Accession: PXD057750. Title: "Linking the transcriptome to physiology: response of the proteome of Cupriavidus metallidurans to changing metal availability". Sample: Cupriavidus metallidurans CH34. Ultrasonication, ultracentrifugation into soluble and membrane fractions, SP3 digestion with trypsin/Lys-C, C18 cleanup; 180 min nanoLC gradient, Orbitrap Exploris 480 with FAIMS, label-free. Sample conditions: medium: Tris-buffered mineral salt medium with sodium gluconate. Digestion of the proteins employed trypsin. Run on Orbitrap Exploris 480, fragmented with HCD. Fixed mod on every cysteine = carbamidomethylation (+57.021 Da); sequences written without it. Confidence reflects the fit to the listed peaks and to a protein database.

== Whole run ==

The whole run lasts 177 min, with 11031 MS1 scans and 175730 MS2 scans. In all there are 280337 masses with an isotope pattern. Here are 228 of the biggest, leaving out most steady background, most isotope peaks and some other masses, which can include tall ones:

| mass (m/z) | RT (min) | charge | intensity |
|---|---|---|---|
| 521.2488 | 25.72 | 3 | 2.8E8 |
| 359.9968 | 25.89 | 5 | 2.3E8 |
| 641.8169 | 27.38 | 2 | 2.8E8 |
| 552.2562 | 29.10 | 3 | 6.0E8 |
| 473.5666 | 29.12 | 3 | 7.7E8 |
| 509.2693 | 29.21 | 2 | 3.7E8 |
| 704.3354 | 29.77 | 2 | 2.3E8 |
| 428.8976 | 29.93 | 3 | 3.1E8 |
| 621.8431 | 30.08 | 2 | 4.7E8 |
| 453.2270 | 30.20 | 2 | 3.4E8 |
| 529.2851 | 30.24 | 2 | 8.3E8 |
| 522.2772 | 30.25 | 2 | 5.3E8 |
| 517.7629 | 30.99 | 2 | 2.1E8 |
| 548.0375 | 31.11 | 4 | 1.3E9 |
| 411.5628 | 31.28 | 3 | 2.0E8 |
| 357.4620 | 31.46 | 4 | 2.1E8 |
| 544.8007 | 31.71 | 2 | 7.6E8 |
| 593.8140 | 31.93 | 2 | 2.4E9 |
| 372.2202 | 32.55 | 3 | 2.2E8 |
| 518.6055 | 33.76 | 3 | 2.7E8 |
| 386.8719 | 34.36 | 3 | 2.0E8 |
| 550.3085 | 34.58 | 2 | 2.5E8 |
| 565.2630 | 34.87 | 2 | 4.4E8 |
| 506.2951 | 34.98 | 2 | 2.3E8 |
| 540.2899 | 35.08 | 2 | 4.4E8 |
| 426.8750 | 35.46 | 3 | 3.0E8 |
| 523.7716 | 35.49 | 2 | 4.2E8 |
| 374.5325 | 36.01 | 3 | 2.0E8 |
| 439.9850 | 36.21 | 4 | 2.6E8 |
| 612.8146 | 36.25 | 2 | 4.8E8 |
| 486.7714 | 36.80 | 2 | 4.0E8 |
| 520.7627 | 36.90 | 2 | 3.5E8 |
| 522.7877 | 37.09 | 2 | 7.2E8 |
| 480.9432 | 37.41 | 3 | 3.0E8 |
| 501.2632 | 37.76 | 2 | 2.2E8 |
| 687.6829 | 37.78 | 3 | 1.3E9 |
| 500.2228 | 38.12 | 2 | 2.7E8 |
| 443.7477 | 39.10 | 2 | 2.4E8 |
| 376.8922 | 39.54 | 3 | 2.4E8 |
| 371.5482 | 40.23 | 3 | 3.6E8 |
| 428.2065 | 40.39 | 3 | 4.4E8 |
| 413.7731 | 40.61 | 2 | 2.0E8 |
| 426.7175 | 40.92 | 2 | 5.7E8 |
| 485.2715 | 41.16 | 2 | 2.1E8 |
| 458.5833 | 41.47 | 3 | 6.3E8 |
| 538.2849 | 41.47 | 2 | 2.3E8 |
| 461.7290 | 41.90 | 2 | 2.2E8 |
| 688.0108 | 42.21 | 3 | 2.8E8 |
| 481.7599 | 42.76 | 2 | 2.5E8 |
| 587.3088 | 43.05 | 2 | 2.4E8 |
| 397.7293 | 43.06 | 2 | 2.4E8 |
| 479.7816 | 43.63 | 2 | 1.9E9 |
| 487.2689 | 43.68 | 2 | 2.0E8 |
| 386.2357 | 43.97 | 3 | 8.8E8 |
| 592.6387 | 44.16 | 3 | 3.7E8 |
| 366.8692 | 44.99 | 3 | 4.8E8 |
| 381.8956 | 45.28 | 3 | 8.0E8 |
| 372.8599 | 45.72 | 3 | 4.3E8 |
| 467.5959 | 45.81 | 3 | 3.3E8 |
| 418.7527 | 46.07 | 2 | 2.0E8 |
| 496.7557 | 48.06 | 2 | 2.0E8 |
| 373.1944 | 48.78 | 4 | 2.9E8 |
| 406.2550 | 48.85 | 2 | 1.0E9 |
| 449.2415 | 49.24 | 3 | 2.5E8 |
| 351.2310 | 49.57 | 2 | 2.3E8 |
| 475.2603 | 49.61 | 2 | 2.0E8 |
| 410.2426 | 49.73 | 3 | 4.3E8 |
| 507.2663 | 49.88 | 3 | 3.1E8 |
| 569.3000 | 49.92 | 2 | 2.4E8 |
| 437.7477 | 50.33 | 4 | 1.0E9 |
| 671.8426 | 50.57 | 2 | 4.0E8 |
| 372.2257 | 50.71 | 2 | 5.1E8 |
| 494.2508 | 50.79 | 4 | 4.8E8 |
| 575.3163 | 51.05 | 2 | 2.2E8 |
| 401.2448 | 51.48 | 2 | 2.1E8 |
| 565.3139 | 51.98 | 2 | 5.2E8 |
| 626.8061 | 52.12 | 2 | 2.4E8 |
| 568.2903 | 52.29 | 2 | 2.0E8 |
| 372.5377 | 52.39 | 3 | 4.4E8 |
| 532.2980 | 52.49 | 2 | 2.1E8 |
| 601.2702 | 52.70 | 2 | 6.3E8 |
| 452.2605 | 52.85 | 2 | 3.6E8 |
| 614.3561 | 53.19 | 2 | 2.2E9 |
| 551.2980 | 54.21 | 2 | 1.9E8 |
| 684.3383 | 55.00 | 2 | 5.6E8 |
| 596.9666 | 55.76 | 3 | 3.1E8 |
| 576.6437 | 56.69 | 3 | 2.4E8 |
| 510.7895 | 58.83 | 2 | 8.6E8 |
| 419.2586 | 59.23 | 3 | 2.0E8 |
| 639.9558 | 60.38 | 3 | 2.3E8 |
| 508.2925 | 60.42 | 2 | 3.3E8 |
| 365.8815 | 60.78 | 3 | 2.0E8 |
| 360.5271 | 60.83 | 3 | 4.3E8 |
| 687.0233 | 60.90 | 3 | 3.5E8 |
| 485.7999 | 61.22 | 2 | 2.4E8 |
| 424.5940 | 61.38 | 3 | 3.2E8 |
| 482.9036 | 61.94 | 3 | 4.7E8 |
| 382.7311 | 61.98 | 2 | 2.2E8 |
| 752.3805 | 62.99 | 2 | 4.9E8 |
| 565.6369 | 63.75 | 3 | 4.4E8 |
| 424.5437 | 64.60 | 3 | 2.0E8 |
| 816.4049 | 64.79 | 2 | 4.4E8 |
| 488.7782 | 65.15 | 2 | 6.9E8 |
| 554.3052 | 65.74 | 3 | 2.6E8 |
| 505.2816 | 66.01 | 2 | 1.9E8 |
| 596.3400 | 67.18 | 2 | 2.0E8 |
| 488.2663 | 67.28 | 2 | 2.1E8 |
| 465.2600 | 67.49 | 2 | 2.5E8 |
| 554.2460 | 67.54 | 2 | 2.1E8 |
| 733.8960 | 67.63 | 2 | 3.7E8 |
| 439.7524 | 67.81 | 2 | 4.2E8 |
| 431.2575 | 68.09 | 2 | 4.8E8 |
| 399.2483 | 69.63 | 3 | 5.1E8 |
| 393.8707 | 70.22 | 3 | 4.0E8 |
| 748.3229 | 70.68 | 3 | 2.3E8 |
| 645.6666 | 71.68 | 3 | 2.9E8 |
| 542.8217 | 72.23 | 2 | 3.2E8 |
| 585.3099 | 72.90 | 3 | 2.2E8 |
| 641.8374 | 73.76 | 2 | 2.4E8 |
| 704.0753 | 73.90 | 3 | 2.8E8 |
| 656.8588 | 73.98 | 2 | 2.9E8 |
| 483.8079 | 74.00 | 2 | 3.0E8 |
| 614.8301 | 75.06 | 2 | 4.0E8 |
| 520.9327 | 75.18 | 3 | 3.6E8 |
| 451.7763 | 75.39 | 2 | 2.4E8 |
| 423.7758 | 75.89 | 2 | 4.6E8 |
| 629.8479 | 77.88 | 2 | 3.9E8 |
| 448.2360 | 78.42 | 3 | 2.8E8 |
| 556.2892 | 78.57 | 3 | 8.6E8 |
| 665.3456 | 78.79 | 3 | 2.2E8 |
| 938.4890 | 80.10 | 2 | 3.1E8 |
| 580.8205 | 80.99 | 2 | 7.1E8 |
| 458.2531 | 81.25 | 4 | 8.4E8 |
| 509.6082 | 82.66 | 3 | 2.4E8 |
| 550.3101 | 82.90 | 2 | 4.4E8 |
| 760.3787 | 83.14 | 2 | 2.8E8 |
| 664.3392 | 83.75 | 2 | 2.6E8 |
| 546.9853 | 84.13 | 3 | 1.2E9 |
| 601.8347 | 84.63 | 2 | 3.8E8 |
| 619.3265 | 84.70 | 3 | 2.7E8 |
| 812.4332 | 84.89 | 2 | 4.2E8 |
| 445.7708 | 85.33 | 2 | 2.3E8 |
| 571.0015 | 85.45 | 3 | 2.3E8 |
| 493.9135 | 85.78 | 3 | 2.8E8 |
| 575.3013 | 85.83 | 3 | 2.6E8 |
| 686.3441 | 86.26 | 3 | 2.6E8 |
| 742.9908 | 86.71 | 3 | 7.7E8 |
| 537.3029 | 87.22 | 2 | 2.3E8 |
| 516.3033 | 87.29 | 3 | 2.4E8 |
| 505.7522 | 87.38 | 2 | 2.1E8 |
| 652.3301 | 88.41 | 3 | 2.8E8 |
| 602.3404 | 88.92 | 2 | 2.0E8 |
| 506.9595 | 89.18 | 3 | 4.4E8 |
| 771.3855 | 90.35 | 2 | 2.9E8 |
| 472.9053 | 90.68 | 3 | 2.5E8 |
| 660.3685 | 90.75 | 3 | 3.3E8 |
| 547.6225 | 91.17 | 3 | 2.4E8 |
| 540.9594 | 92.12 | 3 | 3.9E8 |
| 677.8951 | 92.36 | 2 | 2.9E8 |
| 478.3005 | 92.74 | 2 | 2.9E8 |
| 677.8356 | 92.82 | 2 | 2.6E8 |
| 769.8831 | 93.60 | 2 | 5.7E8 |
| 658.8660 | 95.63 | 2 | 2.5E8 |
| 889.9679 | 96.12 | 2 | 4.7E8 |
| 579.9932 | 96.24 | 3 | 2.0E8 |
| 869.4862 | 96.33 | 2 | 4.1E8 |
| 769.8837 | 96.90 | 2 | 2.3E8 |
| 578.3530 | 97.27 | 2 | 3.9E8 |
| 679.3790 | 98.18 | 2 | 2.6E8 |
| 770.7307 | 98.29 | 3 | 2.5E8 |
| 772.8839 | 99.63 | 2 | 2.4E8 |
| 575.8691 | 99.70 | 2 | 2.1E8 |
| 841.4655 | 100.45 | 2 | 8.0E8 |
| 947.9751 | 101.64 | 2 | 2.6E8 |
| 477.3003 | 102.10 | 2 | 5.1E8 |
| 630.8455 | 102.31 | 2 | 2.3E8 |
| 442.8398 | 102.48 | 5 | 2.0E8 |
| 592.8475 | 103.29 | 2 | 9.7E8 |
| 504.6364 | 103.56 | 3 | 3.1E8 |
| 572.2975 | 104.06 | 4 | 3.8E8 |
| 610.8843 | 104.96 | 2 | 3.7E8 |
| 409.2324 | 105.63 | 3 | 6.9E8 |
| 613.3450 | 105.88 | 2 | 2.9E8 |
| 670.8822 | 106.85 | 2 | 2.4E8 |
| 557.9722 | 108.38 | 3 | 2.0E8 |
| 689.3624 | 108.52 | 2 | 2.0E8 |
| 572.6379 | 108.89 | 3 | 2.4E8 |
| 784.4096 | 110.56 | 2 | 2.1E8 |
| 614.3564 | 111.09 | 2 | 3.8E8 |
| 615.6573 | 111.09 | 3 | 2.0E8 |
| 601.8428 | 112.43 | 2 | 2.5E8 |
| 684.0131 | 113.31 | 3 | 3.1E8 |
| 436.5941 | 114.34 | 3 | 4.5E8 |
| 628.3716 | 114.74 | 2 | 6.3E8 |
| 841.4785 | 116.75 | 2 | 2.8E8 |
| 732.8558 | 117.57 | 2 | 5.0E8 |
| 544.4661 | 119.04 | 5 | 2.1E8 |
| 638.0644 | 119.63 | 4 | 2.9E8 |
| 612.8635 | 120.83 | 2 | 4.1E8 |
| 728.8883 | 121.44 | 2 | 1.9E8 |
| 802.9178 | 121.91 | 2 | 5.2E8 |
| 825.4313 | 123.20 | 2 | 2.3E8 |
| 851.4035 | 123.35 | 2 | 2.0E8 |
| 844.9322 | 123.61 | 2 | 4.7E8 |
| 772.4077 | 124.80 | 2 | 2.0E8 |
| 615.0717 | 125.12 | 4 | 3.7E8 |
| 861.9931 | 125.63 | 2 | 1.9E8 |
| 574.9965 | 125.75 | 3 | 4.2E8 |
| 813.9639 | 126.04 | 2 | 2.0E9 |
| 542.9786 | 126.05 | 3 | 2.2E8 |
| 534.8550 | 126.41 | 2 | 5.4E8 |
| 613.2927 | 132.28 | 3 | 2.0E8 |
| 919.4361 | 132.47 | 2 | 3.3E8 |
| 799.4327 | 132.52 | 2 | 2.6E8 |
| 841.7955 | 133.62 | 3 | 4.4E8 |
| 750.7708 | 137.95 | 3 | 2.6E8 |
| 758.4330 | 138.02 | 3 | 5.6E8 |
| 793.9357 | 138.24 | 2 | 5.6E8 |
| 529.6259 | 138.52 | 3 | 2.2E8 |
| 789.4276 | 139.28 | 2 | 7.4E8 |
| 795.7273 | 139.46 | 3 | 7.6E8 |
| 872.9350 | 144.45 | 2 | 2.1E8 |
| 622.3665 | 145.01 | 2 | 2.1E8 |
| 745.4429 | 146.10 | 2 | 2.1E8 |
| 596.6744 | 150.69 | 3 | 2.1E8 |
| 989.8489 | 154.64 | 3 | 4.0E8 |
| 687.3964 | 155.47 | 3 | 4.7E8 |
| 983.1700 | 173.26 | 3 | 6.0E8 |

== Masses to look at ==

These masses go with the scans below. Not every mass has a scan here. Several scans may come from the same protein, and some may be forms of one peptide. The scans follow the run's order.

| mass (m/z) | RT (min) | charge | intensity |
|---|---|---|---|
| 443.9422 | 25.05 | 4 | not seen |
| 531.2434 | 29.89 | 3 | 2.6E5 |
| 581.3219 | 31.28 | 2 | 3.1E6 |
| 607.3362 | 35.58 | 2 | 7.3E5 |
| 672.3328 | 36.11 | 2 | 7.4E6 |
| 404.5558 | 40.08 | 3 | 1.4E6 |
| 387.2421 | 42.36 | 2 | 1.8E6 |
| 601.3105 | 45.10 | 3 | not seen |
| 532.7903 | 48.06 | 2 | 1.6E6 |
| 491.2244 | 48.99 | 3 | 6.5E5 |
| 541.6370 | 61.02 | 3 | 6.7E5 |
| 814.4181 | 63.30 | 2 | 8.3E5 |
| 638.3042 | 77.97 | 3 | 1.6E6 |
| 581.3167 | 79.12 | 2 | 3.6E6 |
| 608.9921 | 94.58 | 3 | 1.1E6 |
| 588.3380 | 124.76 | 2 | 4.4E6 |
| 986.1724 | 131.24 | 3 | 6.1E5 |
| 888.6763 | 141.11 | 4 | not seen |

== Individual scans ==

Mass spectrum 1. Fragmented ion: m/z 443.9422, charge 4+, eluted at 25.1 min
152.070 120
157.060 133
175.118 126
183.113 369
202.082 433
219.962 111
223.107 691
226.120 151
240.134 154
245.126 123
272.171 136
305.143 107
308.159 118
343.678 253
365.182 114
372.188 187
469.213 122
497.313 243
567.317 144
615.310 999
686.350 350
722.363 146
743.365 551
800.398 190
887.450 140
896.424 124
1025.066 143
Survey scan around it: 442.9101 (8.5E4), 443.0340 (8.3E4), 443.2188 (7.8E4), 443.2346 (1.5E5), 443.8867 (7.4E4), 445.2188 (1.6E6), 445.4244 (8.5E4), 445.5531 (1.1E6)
Interpreted peaks: nothing assigned
Ranked matches: unknown

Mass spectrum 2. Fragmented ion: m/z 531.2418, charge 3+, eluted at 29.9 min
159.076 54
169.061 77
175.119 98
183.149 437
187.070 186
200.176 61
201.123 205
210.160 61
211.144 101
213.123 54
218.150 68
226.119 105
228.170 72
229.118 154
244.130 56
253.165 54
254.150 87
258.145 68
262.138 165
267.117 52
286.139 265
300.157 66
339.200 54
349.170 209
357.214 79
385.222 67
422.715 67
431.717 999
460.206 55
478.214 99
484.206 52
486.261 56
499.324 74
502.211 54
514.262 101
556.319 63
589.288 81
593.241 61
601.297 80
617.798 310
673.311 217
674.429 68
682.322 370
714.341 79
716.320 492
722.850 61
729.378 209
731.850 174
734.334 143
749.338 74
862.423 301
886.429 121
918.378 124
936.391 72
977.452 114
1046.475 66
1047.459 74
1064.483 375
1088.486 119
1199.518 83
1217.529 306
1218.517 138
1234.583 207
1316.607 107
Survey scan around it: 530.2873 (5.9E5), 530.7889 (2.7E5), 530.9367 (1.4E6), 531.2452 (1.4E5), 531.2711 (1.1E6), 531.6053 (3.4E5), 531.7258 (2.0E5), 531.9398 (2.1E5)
Interpreted peaks: nothing assigned
Ranked matches: unidentified

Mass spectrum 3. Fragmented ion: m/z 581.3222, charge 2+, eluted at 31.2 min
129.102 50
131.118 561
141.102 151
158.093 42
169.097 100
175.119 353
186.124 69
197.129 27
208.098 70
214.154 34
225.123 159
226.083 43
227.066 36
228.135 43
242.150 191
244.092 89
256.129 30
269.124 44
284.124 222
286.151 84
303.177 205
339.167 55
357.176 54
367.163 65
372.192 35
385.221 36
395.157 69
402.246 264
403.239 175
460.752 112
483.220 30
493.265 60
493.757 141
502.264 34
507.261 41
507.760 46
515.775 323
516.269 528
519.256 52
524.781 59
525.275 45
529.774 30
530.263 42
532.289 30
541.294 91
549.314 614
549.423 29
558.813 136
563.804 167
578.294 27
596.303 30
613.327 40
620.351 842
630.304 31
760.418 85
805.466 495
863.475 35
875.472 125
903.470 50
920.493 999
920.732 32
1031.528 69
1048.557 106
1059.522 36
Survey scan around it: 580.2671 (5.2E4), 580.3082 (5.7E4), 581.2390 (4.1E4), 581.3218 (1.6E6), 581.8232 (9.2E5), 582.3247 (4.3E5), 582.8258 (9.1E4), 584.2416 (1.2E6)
Interpreted peaks: 175.119 is y1 +R; 863.475 is y8; 920.493 is y9 +G; 460.752 is y9^2+; 242.150 is b2 +QL; 158.093 is y1-NH3; 903.470 is y9-NH3; 225.123 is b2-NH3; 339.167 is b4-NH3; 214.154 is a2; 228.135 is int. LGG
Ranked matches:
- QLGGTAQALFR (prob. 0.20)
- LQGGTAQALFR (prob. 0.10)
- none of these (prob. 0.70)
Two adjacent residues could be the other way round.

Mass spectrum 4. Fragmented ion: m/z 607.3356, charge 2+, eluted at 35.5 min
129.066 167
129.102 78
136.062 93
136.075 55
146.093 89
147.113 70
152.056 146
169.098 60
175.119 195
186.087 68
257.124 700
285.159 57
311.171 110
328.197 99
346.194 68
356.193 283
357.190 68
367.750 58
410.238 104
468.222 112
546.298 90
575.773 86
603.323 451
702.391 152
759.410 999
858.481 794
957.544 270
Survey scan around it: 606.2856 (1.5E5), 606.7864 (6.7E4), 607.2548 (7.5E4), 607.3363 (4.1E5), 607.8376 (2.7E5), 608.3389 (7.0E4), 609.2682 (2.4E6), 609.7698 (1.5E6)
Interpreted peaks: 175.119 is y1 +R; 546.298 is y6; 603.323 is y7 +G; 702.391 is y8 +V; 759.410 is y9 +G; 858.481 is y10 +V; 957.544 is y11 +V; 129.066 is b2 +AG; 257.124 is b3 +Q; 356.193 is b4 +V; 328.197 is a4; 186.087 is int. GQ
Ranked matches:
- AGQVVGVGGTGGVR (prob. 0.99)

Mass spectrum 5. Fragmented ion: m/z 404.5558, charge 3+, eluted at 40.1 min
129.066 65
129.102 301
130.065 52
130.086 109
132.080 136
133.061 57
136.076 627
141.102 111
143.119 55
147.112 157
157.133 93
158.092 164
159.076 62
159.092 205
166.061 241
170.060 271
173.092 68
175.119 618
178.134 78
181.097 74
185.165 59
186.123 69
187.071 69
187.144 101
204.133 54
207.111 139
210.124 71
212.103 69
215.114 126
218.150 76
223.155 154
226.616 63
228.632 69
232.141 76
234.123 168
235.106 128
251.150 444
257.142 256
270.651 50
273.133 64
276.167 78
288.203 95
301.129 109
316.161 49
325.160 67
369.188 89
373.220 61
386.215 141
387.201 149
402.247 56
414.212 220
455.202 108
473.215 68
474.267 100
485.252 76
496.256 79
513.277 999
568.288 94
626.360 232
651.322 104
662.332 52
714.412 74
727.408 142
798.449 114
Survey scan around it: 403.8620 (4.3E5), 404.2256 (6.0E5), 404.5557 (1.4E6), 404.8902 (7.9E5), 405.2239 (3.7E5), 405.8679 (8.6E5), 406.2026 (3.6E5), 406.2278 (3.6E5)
Interpreted peaks: 175.119 is y1 +R; 276.167 is y2 +T; 373.220 is y3 +P; 228.632 is y4^2+ +T(-18.01); 513.277 is y5 +G; 257.142 is y5^2+; 626.360 is y6 +L; 727.408 is y7 +T; 798.449 is y8 +A; 251.150 is b2 +LH; 414.212 is b3 +Y; 485.252 is b4 +A; 158.092 is y1-NH3; 496.256 is y5-NH3; 234.123 is b4-H2O^2+; 568.288 is b5-H2O; 223.155 is a2; 386.215 is a3; 173.092 is int. AT; 181.097 is int. T(-18.01)P; 207.111 is int. YA-CO; 235.106 is int. YA; 273.133 is int. HY-CO; 301.129 is int. HY; 473.215 is int. HYAT; 136.076 is imm. Y
Ranked matches:
- LHYATLGT(-18.01)PTR (prob. 0.80)
- none of these (prob. 0.20)

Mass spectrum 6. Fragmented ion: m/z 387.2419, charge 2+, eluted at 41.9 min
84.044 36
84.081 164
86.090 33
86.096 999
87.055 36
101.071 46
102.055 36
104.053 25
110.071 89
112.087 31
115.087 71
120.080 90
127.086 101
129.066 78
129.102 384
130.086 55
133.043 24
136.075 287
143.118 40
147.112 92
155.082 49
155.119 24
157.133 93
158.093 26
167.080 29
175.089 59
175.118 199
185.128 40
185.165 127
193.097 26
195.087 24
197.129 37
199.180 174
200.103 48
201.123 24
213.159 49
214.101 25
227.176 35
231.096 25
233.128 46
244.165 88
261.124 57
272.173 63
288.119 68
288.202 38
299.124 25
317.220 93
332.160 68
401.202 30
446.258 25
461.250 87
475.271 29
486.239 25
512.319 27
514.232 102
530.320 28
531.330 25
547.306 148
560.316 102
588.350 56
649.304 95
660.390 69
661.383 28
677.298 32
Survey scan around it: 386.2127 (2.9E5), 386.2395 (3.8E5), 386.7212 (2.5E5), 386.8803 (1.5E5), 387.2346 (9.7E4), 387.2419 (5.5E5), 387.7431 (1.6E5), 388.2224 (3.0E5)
Interpreted peaks: 147.112 is y1 +K; 317.220 is y3 +GL; 446.258 is y4 +E; 547.306 is y5 +T; 660.390 is y6 +L; 227.176 is b2 +LL; 129.102 is y1-H2O; 130.086 is y1-NH3; 199.180 is a2; 288.119 is int. TEG; 401.202 is int. LTEG; 84.044 is imm. E-H2O; 84.081 is imm. K-NH3; 86.096 is imm. L/I; 102.055 is imm. E
Ranked matches:
- LLTEGLK (prob. 0.80)
- none of these (prob. 0.20)

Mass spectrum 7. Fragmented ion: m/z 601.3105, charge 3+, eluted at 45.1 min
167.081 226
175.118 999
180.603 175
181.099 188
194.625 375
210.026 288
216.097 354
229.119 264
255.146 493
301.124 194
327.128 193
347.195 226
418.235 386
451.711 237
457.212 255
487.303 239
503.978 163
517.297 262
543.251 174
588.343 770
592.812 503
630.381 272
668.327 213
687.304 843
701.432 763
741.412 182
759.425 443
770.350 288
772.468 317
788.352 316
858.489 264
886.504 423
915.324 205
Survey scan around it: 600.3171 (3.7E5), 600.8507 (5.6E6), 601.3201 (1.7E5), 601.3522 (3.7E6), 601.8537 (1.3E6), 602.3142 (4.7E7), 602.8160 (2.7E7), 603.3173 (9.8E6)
Interpreted peaks: 175.118 is y1 +R; 487.303 is y4 +AQL; 588.343 is y5 +T; 701.432 is y6 +L; 772.468 is y7 +A; 886.504 is y8 +N; 457.212 is b4; 687.304 is b6 +TE; 788.352 is b7 +T; 770.350 is b7-H2O
Ranked matches:
- RQGDTETQNALTAQLR (prob. 0.99)

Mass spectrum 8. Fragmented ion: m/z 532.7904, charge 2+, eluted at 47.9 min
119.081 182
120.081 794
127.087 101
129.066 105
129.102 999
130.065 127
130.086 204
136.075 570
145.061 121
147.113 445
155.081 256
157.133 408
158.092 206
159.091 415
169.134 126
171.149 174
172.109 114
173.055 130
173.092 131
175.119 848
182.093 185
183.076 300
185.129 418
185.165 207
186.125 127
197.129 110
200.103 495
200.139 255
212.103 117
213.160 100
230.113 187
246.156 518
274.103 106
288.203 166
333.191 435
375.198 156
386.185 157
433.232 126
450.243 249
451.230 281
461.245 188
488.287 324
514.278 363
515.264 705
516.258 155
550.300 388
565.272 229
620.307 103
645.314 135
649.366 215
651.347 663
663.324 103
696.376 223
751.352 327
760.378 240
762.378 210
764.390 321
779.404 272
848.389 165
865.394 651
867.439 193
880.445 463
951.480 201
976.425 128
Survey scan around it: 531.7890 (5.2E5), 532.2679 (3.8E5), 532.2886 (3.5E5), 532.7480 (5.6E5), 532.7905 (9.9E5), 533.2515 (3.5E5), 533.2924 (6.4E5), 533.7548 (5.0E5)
Interpreted peaks: 175.119 is y1 +R; 246.156 is y2 +A; 375.198 is y3 +E; 488.287 is y4 +L; 651.347 is y5 +Y; 779.404 is y6 +Q; 880.445 is y7 +T; 951.480 is y8 +A; 185.129 is b2 +LA; 158.092 is y1-NH3; 762.378 is y6-NH3; 157.133 is a2; 136.075 is imm. Y
Ranked matches:
- LATQYLEAR (prob. 0.99)
Apparently also in the isolation window: AQNWDQFR [z=2] - 200.103 is b2; 450.243 is y3; 565.272 is y4; 751.352 is y5; 865.394 is y6

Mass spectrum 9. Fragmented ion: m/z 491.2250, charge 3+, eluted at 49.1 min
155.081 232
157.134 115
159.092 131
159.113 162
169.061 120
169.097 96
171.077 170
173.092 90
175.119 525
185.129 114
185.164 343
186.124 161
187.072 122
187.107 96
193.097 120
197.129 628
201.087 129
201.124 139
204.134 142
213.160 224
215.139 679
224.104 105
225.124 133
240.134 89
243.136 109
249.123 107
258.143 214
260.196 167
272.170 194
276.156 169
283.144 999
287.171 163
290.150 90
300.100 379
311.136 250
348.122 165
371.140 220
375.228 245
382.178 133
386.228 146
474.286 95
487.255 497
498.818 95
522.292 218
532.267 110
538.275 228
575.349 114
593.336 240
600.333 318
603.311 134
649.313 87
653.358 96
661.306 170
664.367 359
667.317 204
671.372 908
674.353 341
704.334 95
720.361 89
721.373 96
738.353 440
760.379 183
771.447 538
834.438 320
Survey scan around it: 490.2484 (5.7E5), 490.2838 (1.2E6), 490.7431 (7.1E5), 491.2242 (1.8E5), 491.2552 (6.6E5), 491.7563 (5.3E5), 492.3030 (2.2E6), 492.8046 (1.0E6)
Interpreted peaks: 175.119 is y1 +R; 532.267 is y4 +GHY; 661.306 is y5 +E; 760.379 is y6 +V; 193.097 is a2
Ranked matches:
- YGYNDVVEGHYR (prob. 0.70)
- none of these (prob. 0.30)

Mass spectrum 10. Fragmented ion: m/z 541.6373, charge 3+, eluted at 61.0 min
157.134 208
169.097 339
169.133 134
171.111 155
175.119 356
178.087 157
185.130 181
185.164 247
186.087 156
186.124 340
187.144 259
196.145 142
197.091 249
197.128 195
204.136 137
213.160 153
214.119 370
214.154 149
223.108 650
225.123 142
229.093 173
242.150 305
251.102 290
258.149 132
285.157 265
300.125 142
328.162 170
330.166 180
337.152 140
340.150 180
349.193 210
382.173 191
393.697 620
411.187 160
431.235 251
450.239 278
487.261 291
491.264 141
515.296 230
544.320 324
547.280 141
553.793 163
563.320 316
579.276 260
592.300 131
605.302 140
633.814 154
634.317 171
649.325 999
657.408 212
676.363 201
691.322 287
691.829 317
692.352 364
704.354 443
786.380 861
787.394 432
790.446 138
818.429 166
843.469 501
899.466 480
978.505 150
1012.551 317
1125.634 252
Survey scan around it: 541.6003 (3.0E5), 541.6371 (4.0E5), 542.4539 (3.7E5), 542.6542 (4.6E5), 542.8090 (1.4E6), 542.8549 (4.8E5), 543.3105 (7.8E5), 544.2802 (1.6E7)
Interpreted peaks: 175.119 is y1 +R; 491.264 is y5; 592.300 is y6 +T; 649.325 is y7 +G; 786.380 is y8 +H; 393.697 is y8^2+; 899.466 is y9 +L; 450.239 is y9^2+; 1012.551 is y10 +L; 1125.634 is y11 +L; 563.320 is y11^2+; 214.119 is b2 +VN; 328.162 is b3 +N; 197.091 is b2-NH3; 382.173 is b4-NH3; 186.124 is a2; 285.157 is int. NAV
Ranked matches:
- VNNAVLLLHGTTGTGR (prob. 0.99)

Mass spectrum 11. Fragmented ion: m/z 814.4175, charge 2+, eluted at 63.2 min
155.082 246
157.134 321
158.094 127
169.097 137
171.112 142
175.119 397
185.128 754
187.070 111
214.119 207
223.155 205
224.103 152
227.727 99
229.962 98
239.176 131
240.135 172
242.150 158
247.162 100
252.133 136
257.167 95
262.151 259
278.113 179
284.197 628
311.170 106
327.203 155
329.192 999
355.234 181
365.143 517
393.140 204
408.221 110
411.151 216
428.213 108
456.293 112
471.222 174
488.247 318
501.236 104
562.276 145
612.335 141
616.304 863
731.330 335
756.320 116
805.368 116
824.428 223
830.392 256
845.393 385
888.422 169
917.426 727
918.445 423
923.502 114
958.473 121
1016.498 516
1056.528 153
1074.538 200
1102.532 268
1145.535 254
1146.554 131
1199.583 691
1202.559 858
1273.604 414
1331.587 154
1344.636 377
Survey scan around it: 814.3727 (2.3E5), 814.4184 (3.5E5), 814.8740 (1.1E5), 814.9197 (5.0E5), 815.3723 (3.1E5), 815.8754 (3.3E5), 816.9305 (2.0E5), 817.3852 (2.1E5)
Interpreted peaks: 175.119 is y1 +R; 262.151 is y2 +S; 488.247 is y4 +PE; 616.304 is y6 +GA; 731.330 is y7 +D; 830.392 is y8 +V; 917.426 is y9 +S; 1016.498 is y10 +V; 1145.535 is y11 +E; 1202.559 is y12 +G; 1273.604 is y13 +A; 1344.636 is y14 +A; 185.128 is b2 +AL; 284.197 is b3 +V; 355.234 is b4 +A; 612.335 is b7 +AGE; 158.094 is y1-NH3; 471.222 is y4-NH3; 157.134 is a2; 169.097 is int. AP; 171.112 is int. VA; 187.070 is int. GE; 242.150 is int. VAA
Ranked matches:
- ALVAAGEVSVDGAPESR (prob. 0.99)

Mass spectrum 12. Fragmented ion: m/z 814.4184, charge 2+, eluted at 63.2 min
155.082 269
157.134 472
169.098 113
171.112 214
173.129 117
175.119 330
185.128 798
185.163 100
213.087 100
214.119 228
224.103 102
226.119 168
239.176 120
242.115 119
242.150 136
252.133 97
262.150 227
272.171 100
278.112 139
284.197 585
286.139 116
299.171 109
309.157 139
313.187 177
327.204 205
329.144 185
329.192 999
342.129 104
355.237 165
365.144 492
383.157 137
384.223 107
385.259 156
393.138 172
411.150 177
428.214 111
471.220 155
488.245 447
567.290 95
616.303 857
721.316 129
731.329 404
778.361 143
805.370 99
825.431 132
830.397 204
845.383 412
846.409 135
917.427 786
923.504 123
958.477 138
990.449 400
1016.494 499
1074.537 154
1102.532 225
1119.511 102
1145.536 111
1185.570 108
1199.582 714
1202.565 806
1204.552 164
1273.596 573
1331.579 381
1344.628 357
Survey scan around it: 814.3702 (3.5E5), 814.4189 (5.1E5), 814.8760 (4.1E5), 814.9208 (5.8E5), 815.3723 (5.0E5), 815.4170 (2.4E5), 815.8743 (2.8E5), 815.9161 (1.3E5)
Same precursor as scan 11 and at about the same time. Recurring here: that scan's y7, y8, y9, y10, y11, y12, y13 and y14.
Interpreted peaks: 175.119 is y1 +R; 262.150 is y2 +S; 488.245 is y4 +PE; 616.303 is y6 +GA; 731.329 is y7 +D; 830.397 is y8 +V; 917.427 is y9 +S; 1016.494 is y10 +V; 1145.536 is y11 +E; 1202.565 is y12 +G; 1273.596 is y13 +A; 1344.628 is y14 +A; 185.128 is b2 +AL; 284.197 is b3 +V; 355.237 is b4 +A; 471.220 is y4-NH3; 157.134 is a2; 169.098 is int. AP; 171.112 is int. VA; 226.119 is int. GAP; 242.150 is int. VAA; 286.139 is int. GEV; 299.171 is int. VAAG; 329.144 is int. AAGE
Ranked matches:
- ALVAAGEVSVDGAPESR (prob. 0.99)

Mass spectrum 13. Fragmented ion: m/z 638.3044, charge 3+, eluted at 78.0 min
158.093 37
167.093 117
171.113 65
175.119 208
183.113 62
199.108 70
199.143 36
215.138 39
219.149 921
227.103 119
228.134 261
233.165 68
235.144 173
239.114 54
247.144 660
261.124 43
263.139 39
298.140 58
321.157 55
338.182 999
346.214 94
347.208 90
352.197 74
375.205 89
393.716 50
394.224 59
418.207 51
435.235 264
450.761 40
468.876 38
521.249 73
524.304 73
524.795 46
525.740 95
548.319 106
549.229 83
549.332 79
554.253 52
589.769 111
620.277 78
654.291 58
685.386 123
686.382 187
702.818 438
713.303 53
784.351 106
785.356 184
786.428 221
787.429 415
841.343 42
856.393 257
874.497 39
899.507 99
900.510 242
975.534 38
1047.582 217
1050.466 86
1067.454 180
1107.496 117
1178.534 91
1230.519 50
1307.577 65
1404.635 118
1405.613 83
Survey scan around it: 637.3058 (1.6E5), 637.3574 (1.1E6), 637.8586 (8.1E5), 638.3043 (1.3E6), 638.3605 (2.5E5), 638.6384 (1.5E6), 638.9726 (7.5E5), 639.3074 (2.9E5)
Interpreted peaks: nothing assigned
Ranked matches: unidentified

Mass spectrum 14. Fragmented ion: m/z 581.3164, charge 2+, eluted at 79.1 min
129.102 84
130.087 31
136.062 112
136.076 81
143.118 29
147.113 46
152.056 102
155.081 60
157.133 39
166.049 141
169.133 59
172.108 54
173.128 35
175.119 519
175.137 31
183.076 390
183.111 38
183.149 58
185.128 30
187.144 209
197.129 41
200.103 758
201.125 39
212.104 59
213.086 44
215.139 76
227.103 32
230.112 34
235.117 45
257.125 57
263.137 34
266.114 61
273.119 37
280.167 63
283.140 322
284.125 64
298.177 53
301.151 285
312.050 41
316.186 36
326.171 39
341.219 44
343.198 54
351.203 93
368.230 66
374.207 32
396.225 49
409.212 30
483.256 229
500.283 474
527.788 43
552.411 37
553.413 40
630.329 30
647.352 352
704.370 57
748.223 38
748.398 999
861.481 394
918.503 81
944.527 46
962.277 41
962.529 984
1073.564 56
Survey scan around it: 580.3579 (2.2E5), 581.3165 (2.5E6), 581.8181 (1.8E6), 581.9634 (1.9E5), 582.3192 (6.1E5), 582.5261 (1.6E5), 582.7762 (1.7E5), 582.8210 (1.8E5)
Interpreted peaks: 175.119 is y1 +R; 500.283 is y4 +PLD; 647.352 is y5 +F; 748.398 is y6 +T; 861.481 is y7 +I; 962.529 is y8 +T; 200.103 is b2 +AQ; 301.151 is b3 +T; 273.119 is y2-NH3; 483.256 is y4-NH3; 630.329 is y5-NH3; 944.527 is y8-H2O; 1073.564 is y9-NH3; 183.076 is b2-NH3; 283.140 is b3-H2O; 284.125 is b3-NH3; 396.225 is b4-H2O; 172.108 is a2; 187.144 is int. TI-CO; 197.129 is int. TI-H2O; 212.104 is int. QT-H2O; 215.139 is int. TI; 230.112 is int. QT; 298.177 is int. TIT-H2O; 316.186 is int. TIT; 326.171 is int. PLD; 343.198 is int. QTI
Ranked matches:
- AQTITFPLDR (prob. 0.99)

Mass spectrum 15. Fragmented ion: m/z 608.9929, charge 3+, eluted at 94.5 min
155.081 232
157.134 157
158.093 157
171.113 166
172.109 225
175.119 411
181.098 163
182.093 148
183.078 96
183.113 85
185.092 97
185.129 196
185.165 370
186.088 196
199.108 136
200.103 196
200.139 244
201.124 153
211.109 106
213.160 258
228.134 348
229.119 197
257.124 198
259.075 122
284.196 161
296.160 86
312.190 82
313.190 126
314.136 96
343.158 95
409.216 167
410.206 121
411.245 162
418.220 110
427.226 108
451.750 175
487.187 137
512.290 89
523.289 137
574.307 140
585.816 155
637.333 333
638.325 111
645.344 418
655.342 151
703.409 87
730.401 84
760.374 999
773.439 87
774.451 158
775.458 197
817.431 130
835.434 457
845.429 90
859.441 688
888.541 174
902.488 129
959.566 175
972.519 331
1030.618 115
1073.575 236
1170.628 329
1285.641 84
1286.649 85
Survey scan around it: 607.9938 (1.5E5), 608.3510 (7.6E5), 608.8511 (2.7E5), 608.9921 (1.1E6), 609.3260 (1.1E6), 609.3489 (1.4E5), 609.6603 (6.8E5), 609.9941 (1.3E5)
Interpreted peaks: 175.119 is y1 +R; 411.245 is y3 +HV; 574.307 is y4 +Y; 645.344 is y5 +A; 760.374 is y6 +D; 859.441 is y7 +V; 972.519 is y8 +L; 1073.575 is y9 +T; 1170.628 is y10 +P; 585.816 is y10^2+; 1285.641 is y11 +D; 200.103 is b2 +QA; 313.190 is b3 +I; 427.226 is b4 +N; 655.342 is b6 +ID; 158.093 is y1-NH3; 182.093 is b2-H2O; 183.078 is b2-NH3; 296.160 is b3-NH3; 409.216 is b4-H2O; 410.206 is b4-NH3; 523.289 is b5-NH3; 637.333 is b6-H2O; 638.325 is b6-NH3; 835.434 is b8-H2O; 172.109 is a2; 157.134 is int. AI-CO; 171.113 is int. PT-CO; 181.098 is int. PT-H2O; 185.129 is int. AI; 185.165 is int. LV-CO; 199.108 is int. PT; 200.139 is int. IN-CO; 201.124 is int. ID-CO; 213.160 is int. LV; 228.134 is int. IN; 229.119 is int. ID; 312.190 is int. PTL; 314.136 is int. DPT; 343.158 is int. NID; 1286.649 is y11 13C
Ranked matches:
- QAINIDPTLVDAYHVR (prob. 0.99)

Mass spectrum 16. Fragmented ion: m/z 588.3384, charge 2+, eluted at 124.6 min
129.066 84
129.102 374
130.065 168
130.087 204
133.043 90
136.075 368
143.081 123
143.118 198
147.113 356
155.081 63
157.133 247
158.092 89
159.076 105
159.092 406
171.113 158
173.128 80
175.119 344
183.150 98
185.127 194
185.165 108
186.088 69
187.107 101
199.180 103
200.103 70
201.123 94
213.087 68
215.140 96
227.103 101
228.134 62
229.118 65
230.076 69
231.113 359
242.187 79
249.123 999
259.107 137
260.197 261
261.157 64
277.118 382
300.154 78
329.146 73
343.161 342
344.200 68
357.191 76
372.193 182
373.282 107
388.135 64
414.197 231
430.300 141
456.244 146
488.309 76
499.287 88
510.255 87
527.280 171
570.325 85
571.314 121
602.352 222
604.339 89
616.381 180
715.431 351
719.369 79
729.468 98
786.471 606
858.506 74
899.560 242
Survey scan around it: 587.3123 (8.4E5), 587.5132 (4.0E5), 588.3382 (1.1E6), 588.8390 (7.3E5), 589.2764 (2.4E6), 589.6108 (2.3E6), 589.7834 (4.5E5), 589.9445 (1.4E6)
Interpreted peaks: 147.113 is y1 +K; 260.197 is y2 +L; 373.282 is y3 +L; 488.309 is y4 +D; 602.352 is y5 +N; 715.431 is y6 +L; 786.471 is y7 +A; 899.560 is y8 +I; 277.118 is b2 +EF; 129.102 is y1-H2O; 130.087 is y1-NH3; 242.187 is y2-H2O; 259.107 is b2-H2O; 372.193 is b3-H2O; 249.123 is a2; 343.161 is int. LND; 414.197 is int. ALND; 456.244 is int. LNDL
Ranked matches:
- EFIALNDLLK (prob. 0.99)

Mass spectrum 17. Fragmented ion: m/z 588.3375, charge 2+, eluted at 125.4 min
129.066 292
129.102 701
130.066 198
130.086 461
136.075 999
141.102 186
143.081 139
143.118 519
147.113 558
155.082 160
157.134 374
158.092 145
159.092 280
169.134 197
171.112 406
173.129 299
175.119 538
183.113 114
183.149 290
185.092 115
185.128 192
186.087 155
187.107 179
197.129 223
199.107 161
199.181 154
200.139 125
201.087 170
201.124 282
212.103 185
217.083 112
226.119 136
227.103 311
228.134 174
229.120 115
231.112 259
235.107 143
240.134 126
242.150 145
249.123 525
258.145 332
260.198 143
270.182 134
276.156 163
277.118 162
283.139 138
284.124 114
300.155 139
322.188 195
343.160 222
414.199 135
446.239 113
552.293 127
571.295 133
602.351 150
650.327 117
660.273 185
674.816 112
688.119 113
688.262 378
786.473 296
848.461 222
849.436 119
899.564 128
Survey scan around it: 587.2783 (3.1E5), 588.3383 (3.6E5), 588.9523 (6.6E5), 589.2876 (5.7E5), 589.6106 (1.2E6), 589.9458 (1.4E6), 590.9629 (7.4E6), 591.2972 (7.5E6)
Same precursor as scan 16. The peaks in common include that scan's b2, y1, y2, y5, y7 and y8.
Interpreted peaks: 147.113 is y1 +K; 260.198 is y2 +L; 602.351 is y5 +NDL; 786.473 is y7 +AL; 899.564 is y8 +I; 277.118 is b2 +EF; 129.102 is y1-H2O; 130.086 is y1-NH3; 249.123 is a2
Ranked matches:
- EFIALNDLLK (prob. 0.95)

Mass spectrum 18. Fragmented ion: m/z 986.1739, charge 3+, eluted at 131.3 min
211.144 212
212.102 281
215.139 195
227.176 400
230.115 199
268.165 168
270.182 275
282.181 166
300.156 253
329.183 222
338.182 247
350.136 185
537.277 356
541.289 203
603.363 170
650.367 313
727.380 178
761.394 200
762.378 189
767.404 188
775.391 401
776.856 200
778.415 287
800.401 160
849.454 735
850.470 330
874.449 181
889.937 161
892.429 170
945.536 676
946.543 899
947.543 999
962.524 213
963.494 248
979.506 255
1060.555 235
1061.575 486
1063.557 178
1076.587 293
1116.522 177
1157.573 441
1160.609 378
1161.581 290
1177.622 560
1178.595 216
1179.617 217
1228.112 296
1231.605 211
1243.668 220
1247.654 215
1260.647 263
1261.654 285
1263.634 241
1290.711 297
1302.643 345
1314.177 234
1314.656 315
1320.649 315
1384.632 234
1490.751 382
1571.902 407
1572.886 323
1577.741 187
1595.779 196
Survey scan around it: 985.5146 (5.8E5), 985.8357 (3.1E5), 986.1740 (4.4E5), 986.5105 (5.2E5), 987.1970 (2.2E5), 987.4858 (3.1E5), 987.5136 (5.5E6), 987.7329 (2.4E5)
Interpreted peaks: 537.277 is y4; 650.367 is y5 +L; 778.415 is y6 +Q; 849.454 is y7 +A; 962.524 is y8 +L; 1076.587 is y9 +N; 1177.622 is y10 +T; 1290.711 is y11 +L; 1571.902 is y14 +PAL; 1228.112 is y21^2+; 1263.634 is y22^2+ +A; 1314.177 is y23^2+ +T; 329.183 is b3 +SLQ; 1384.632 is b12; 776.856 is b14^2+ +PA; 889.937 is b16^2+ +LL; 761.394 is y6-NH3; 1160.609 is y10-NH3; 282.181 is int. PAL
Ranked matches:
- SLQTAYGYDRNDPALLTNLAQLSFQR as its M+1 isotope (prob. 0.99)

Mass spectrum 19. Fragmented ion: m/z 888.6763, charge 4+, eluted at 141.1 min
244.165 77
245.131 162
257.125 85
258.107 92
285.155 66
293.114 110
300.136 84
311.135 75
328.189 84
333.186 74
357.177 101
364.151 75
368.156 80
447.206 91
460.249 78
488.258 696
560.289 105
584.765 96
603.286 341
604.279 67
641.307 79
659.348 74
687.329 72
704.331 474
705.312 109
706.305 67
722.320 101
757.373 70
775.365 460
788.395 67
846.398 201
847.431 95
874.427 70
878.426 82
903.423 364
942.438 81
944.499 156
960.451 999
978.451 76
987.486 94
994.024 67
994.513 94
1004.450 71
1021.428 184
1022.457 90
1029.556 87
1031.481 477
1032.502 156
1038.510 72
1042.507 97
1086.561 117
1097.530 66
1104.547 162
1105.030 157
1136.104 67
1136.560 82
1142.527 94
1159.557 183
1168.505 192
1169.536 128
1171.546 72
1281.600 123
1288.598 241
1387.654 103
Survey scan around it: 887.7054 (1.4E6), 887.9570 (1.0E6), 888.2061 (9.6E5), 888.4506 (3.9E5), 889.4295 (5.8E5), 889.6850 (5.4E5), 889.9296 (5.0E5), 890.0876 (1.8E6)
Interpreted peaks: nothing assigned
Ranked matches: no reliable match

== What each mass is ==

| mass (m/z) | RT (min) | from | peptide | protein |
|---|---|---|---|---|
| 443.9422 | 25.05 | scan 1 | unknown | - |
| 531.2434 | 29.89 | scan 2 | unknown | - |
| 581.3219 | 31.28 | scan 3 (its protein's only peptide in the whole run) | QLGGTAQALFR (only a guess) | hmuS, if the peptide is right (rests on one peptide) |
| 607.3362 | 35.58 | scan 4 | AGQVVGVGGTGGVR | ybcJ |
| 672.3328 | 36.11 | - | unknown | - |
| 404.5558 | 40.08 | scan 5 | LHYATLGT(-18.01)PTR (uncertain) | Homoserine O-acetyltransferase (MetX-like) (Q1LE44), if the peptide is right |
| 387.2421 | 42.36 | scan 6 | LLTEGLK (uncertain) | Homoserine O-acetyltransferase (MetX-like) (Q1LE44), if the peptide is right |
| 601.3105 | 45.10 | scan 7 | RQGDTETQNALTAQLR | pilF |
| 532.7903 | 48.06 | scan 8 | LATQYLEAR | pilF |
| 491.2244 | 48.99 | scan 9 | YGYNDVVEGHYR (uncertain) | Homoserine O-acetyltransferase (MetX-like) (Q1LE44), if the peptide is right |
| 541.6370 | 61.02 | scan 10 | VNNAVLLLHGTTGTGR | Homoserine O-acetyltransferase (MetX-like) (Q1LE44) |
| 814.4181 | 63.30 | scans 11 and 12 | ALVAAGEVSVDGAPESR | ybcJ |
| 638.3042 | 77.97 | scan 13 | unknown | - |
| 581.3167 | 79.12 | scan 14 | AQTITFPLDR | ybcJ |
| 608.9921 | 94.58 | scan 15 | QAINIDPTLVDAYHVR | pilF |
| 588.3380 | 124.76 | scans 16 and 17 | EFIALNDLLK | ybcJ |
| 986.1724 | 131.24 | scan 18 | SLQTAYGYDRNDPALLTNLAQLSFQR as its M+1 isotope | pilF |
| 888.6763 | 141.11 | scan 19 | unknown | - |

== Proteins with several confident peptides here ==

- Scans 4, 11, 12, 14, 16 and 17: 4 peptides of RNA-binding protein (ybcJ, Q1LQ73). These scans cover residues 2-21, 34-50 and 57-70 of its 76 residues.
- Scans 7, 8, 15 and 18: 4 peptides of Type IV pilus biogenesis protein PilF (pilF, Q1LLI9). These scans cover residues 46-54, 65-80, 166-191 and 224-239 of its 258 residues.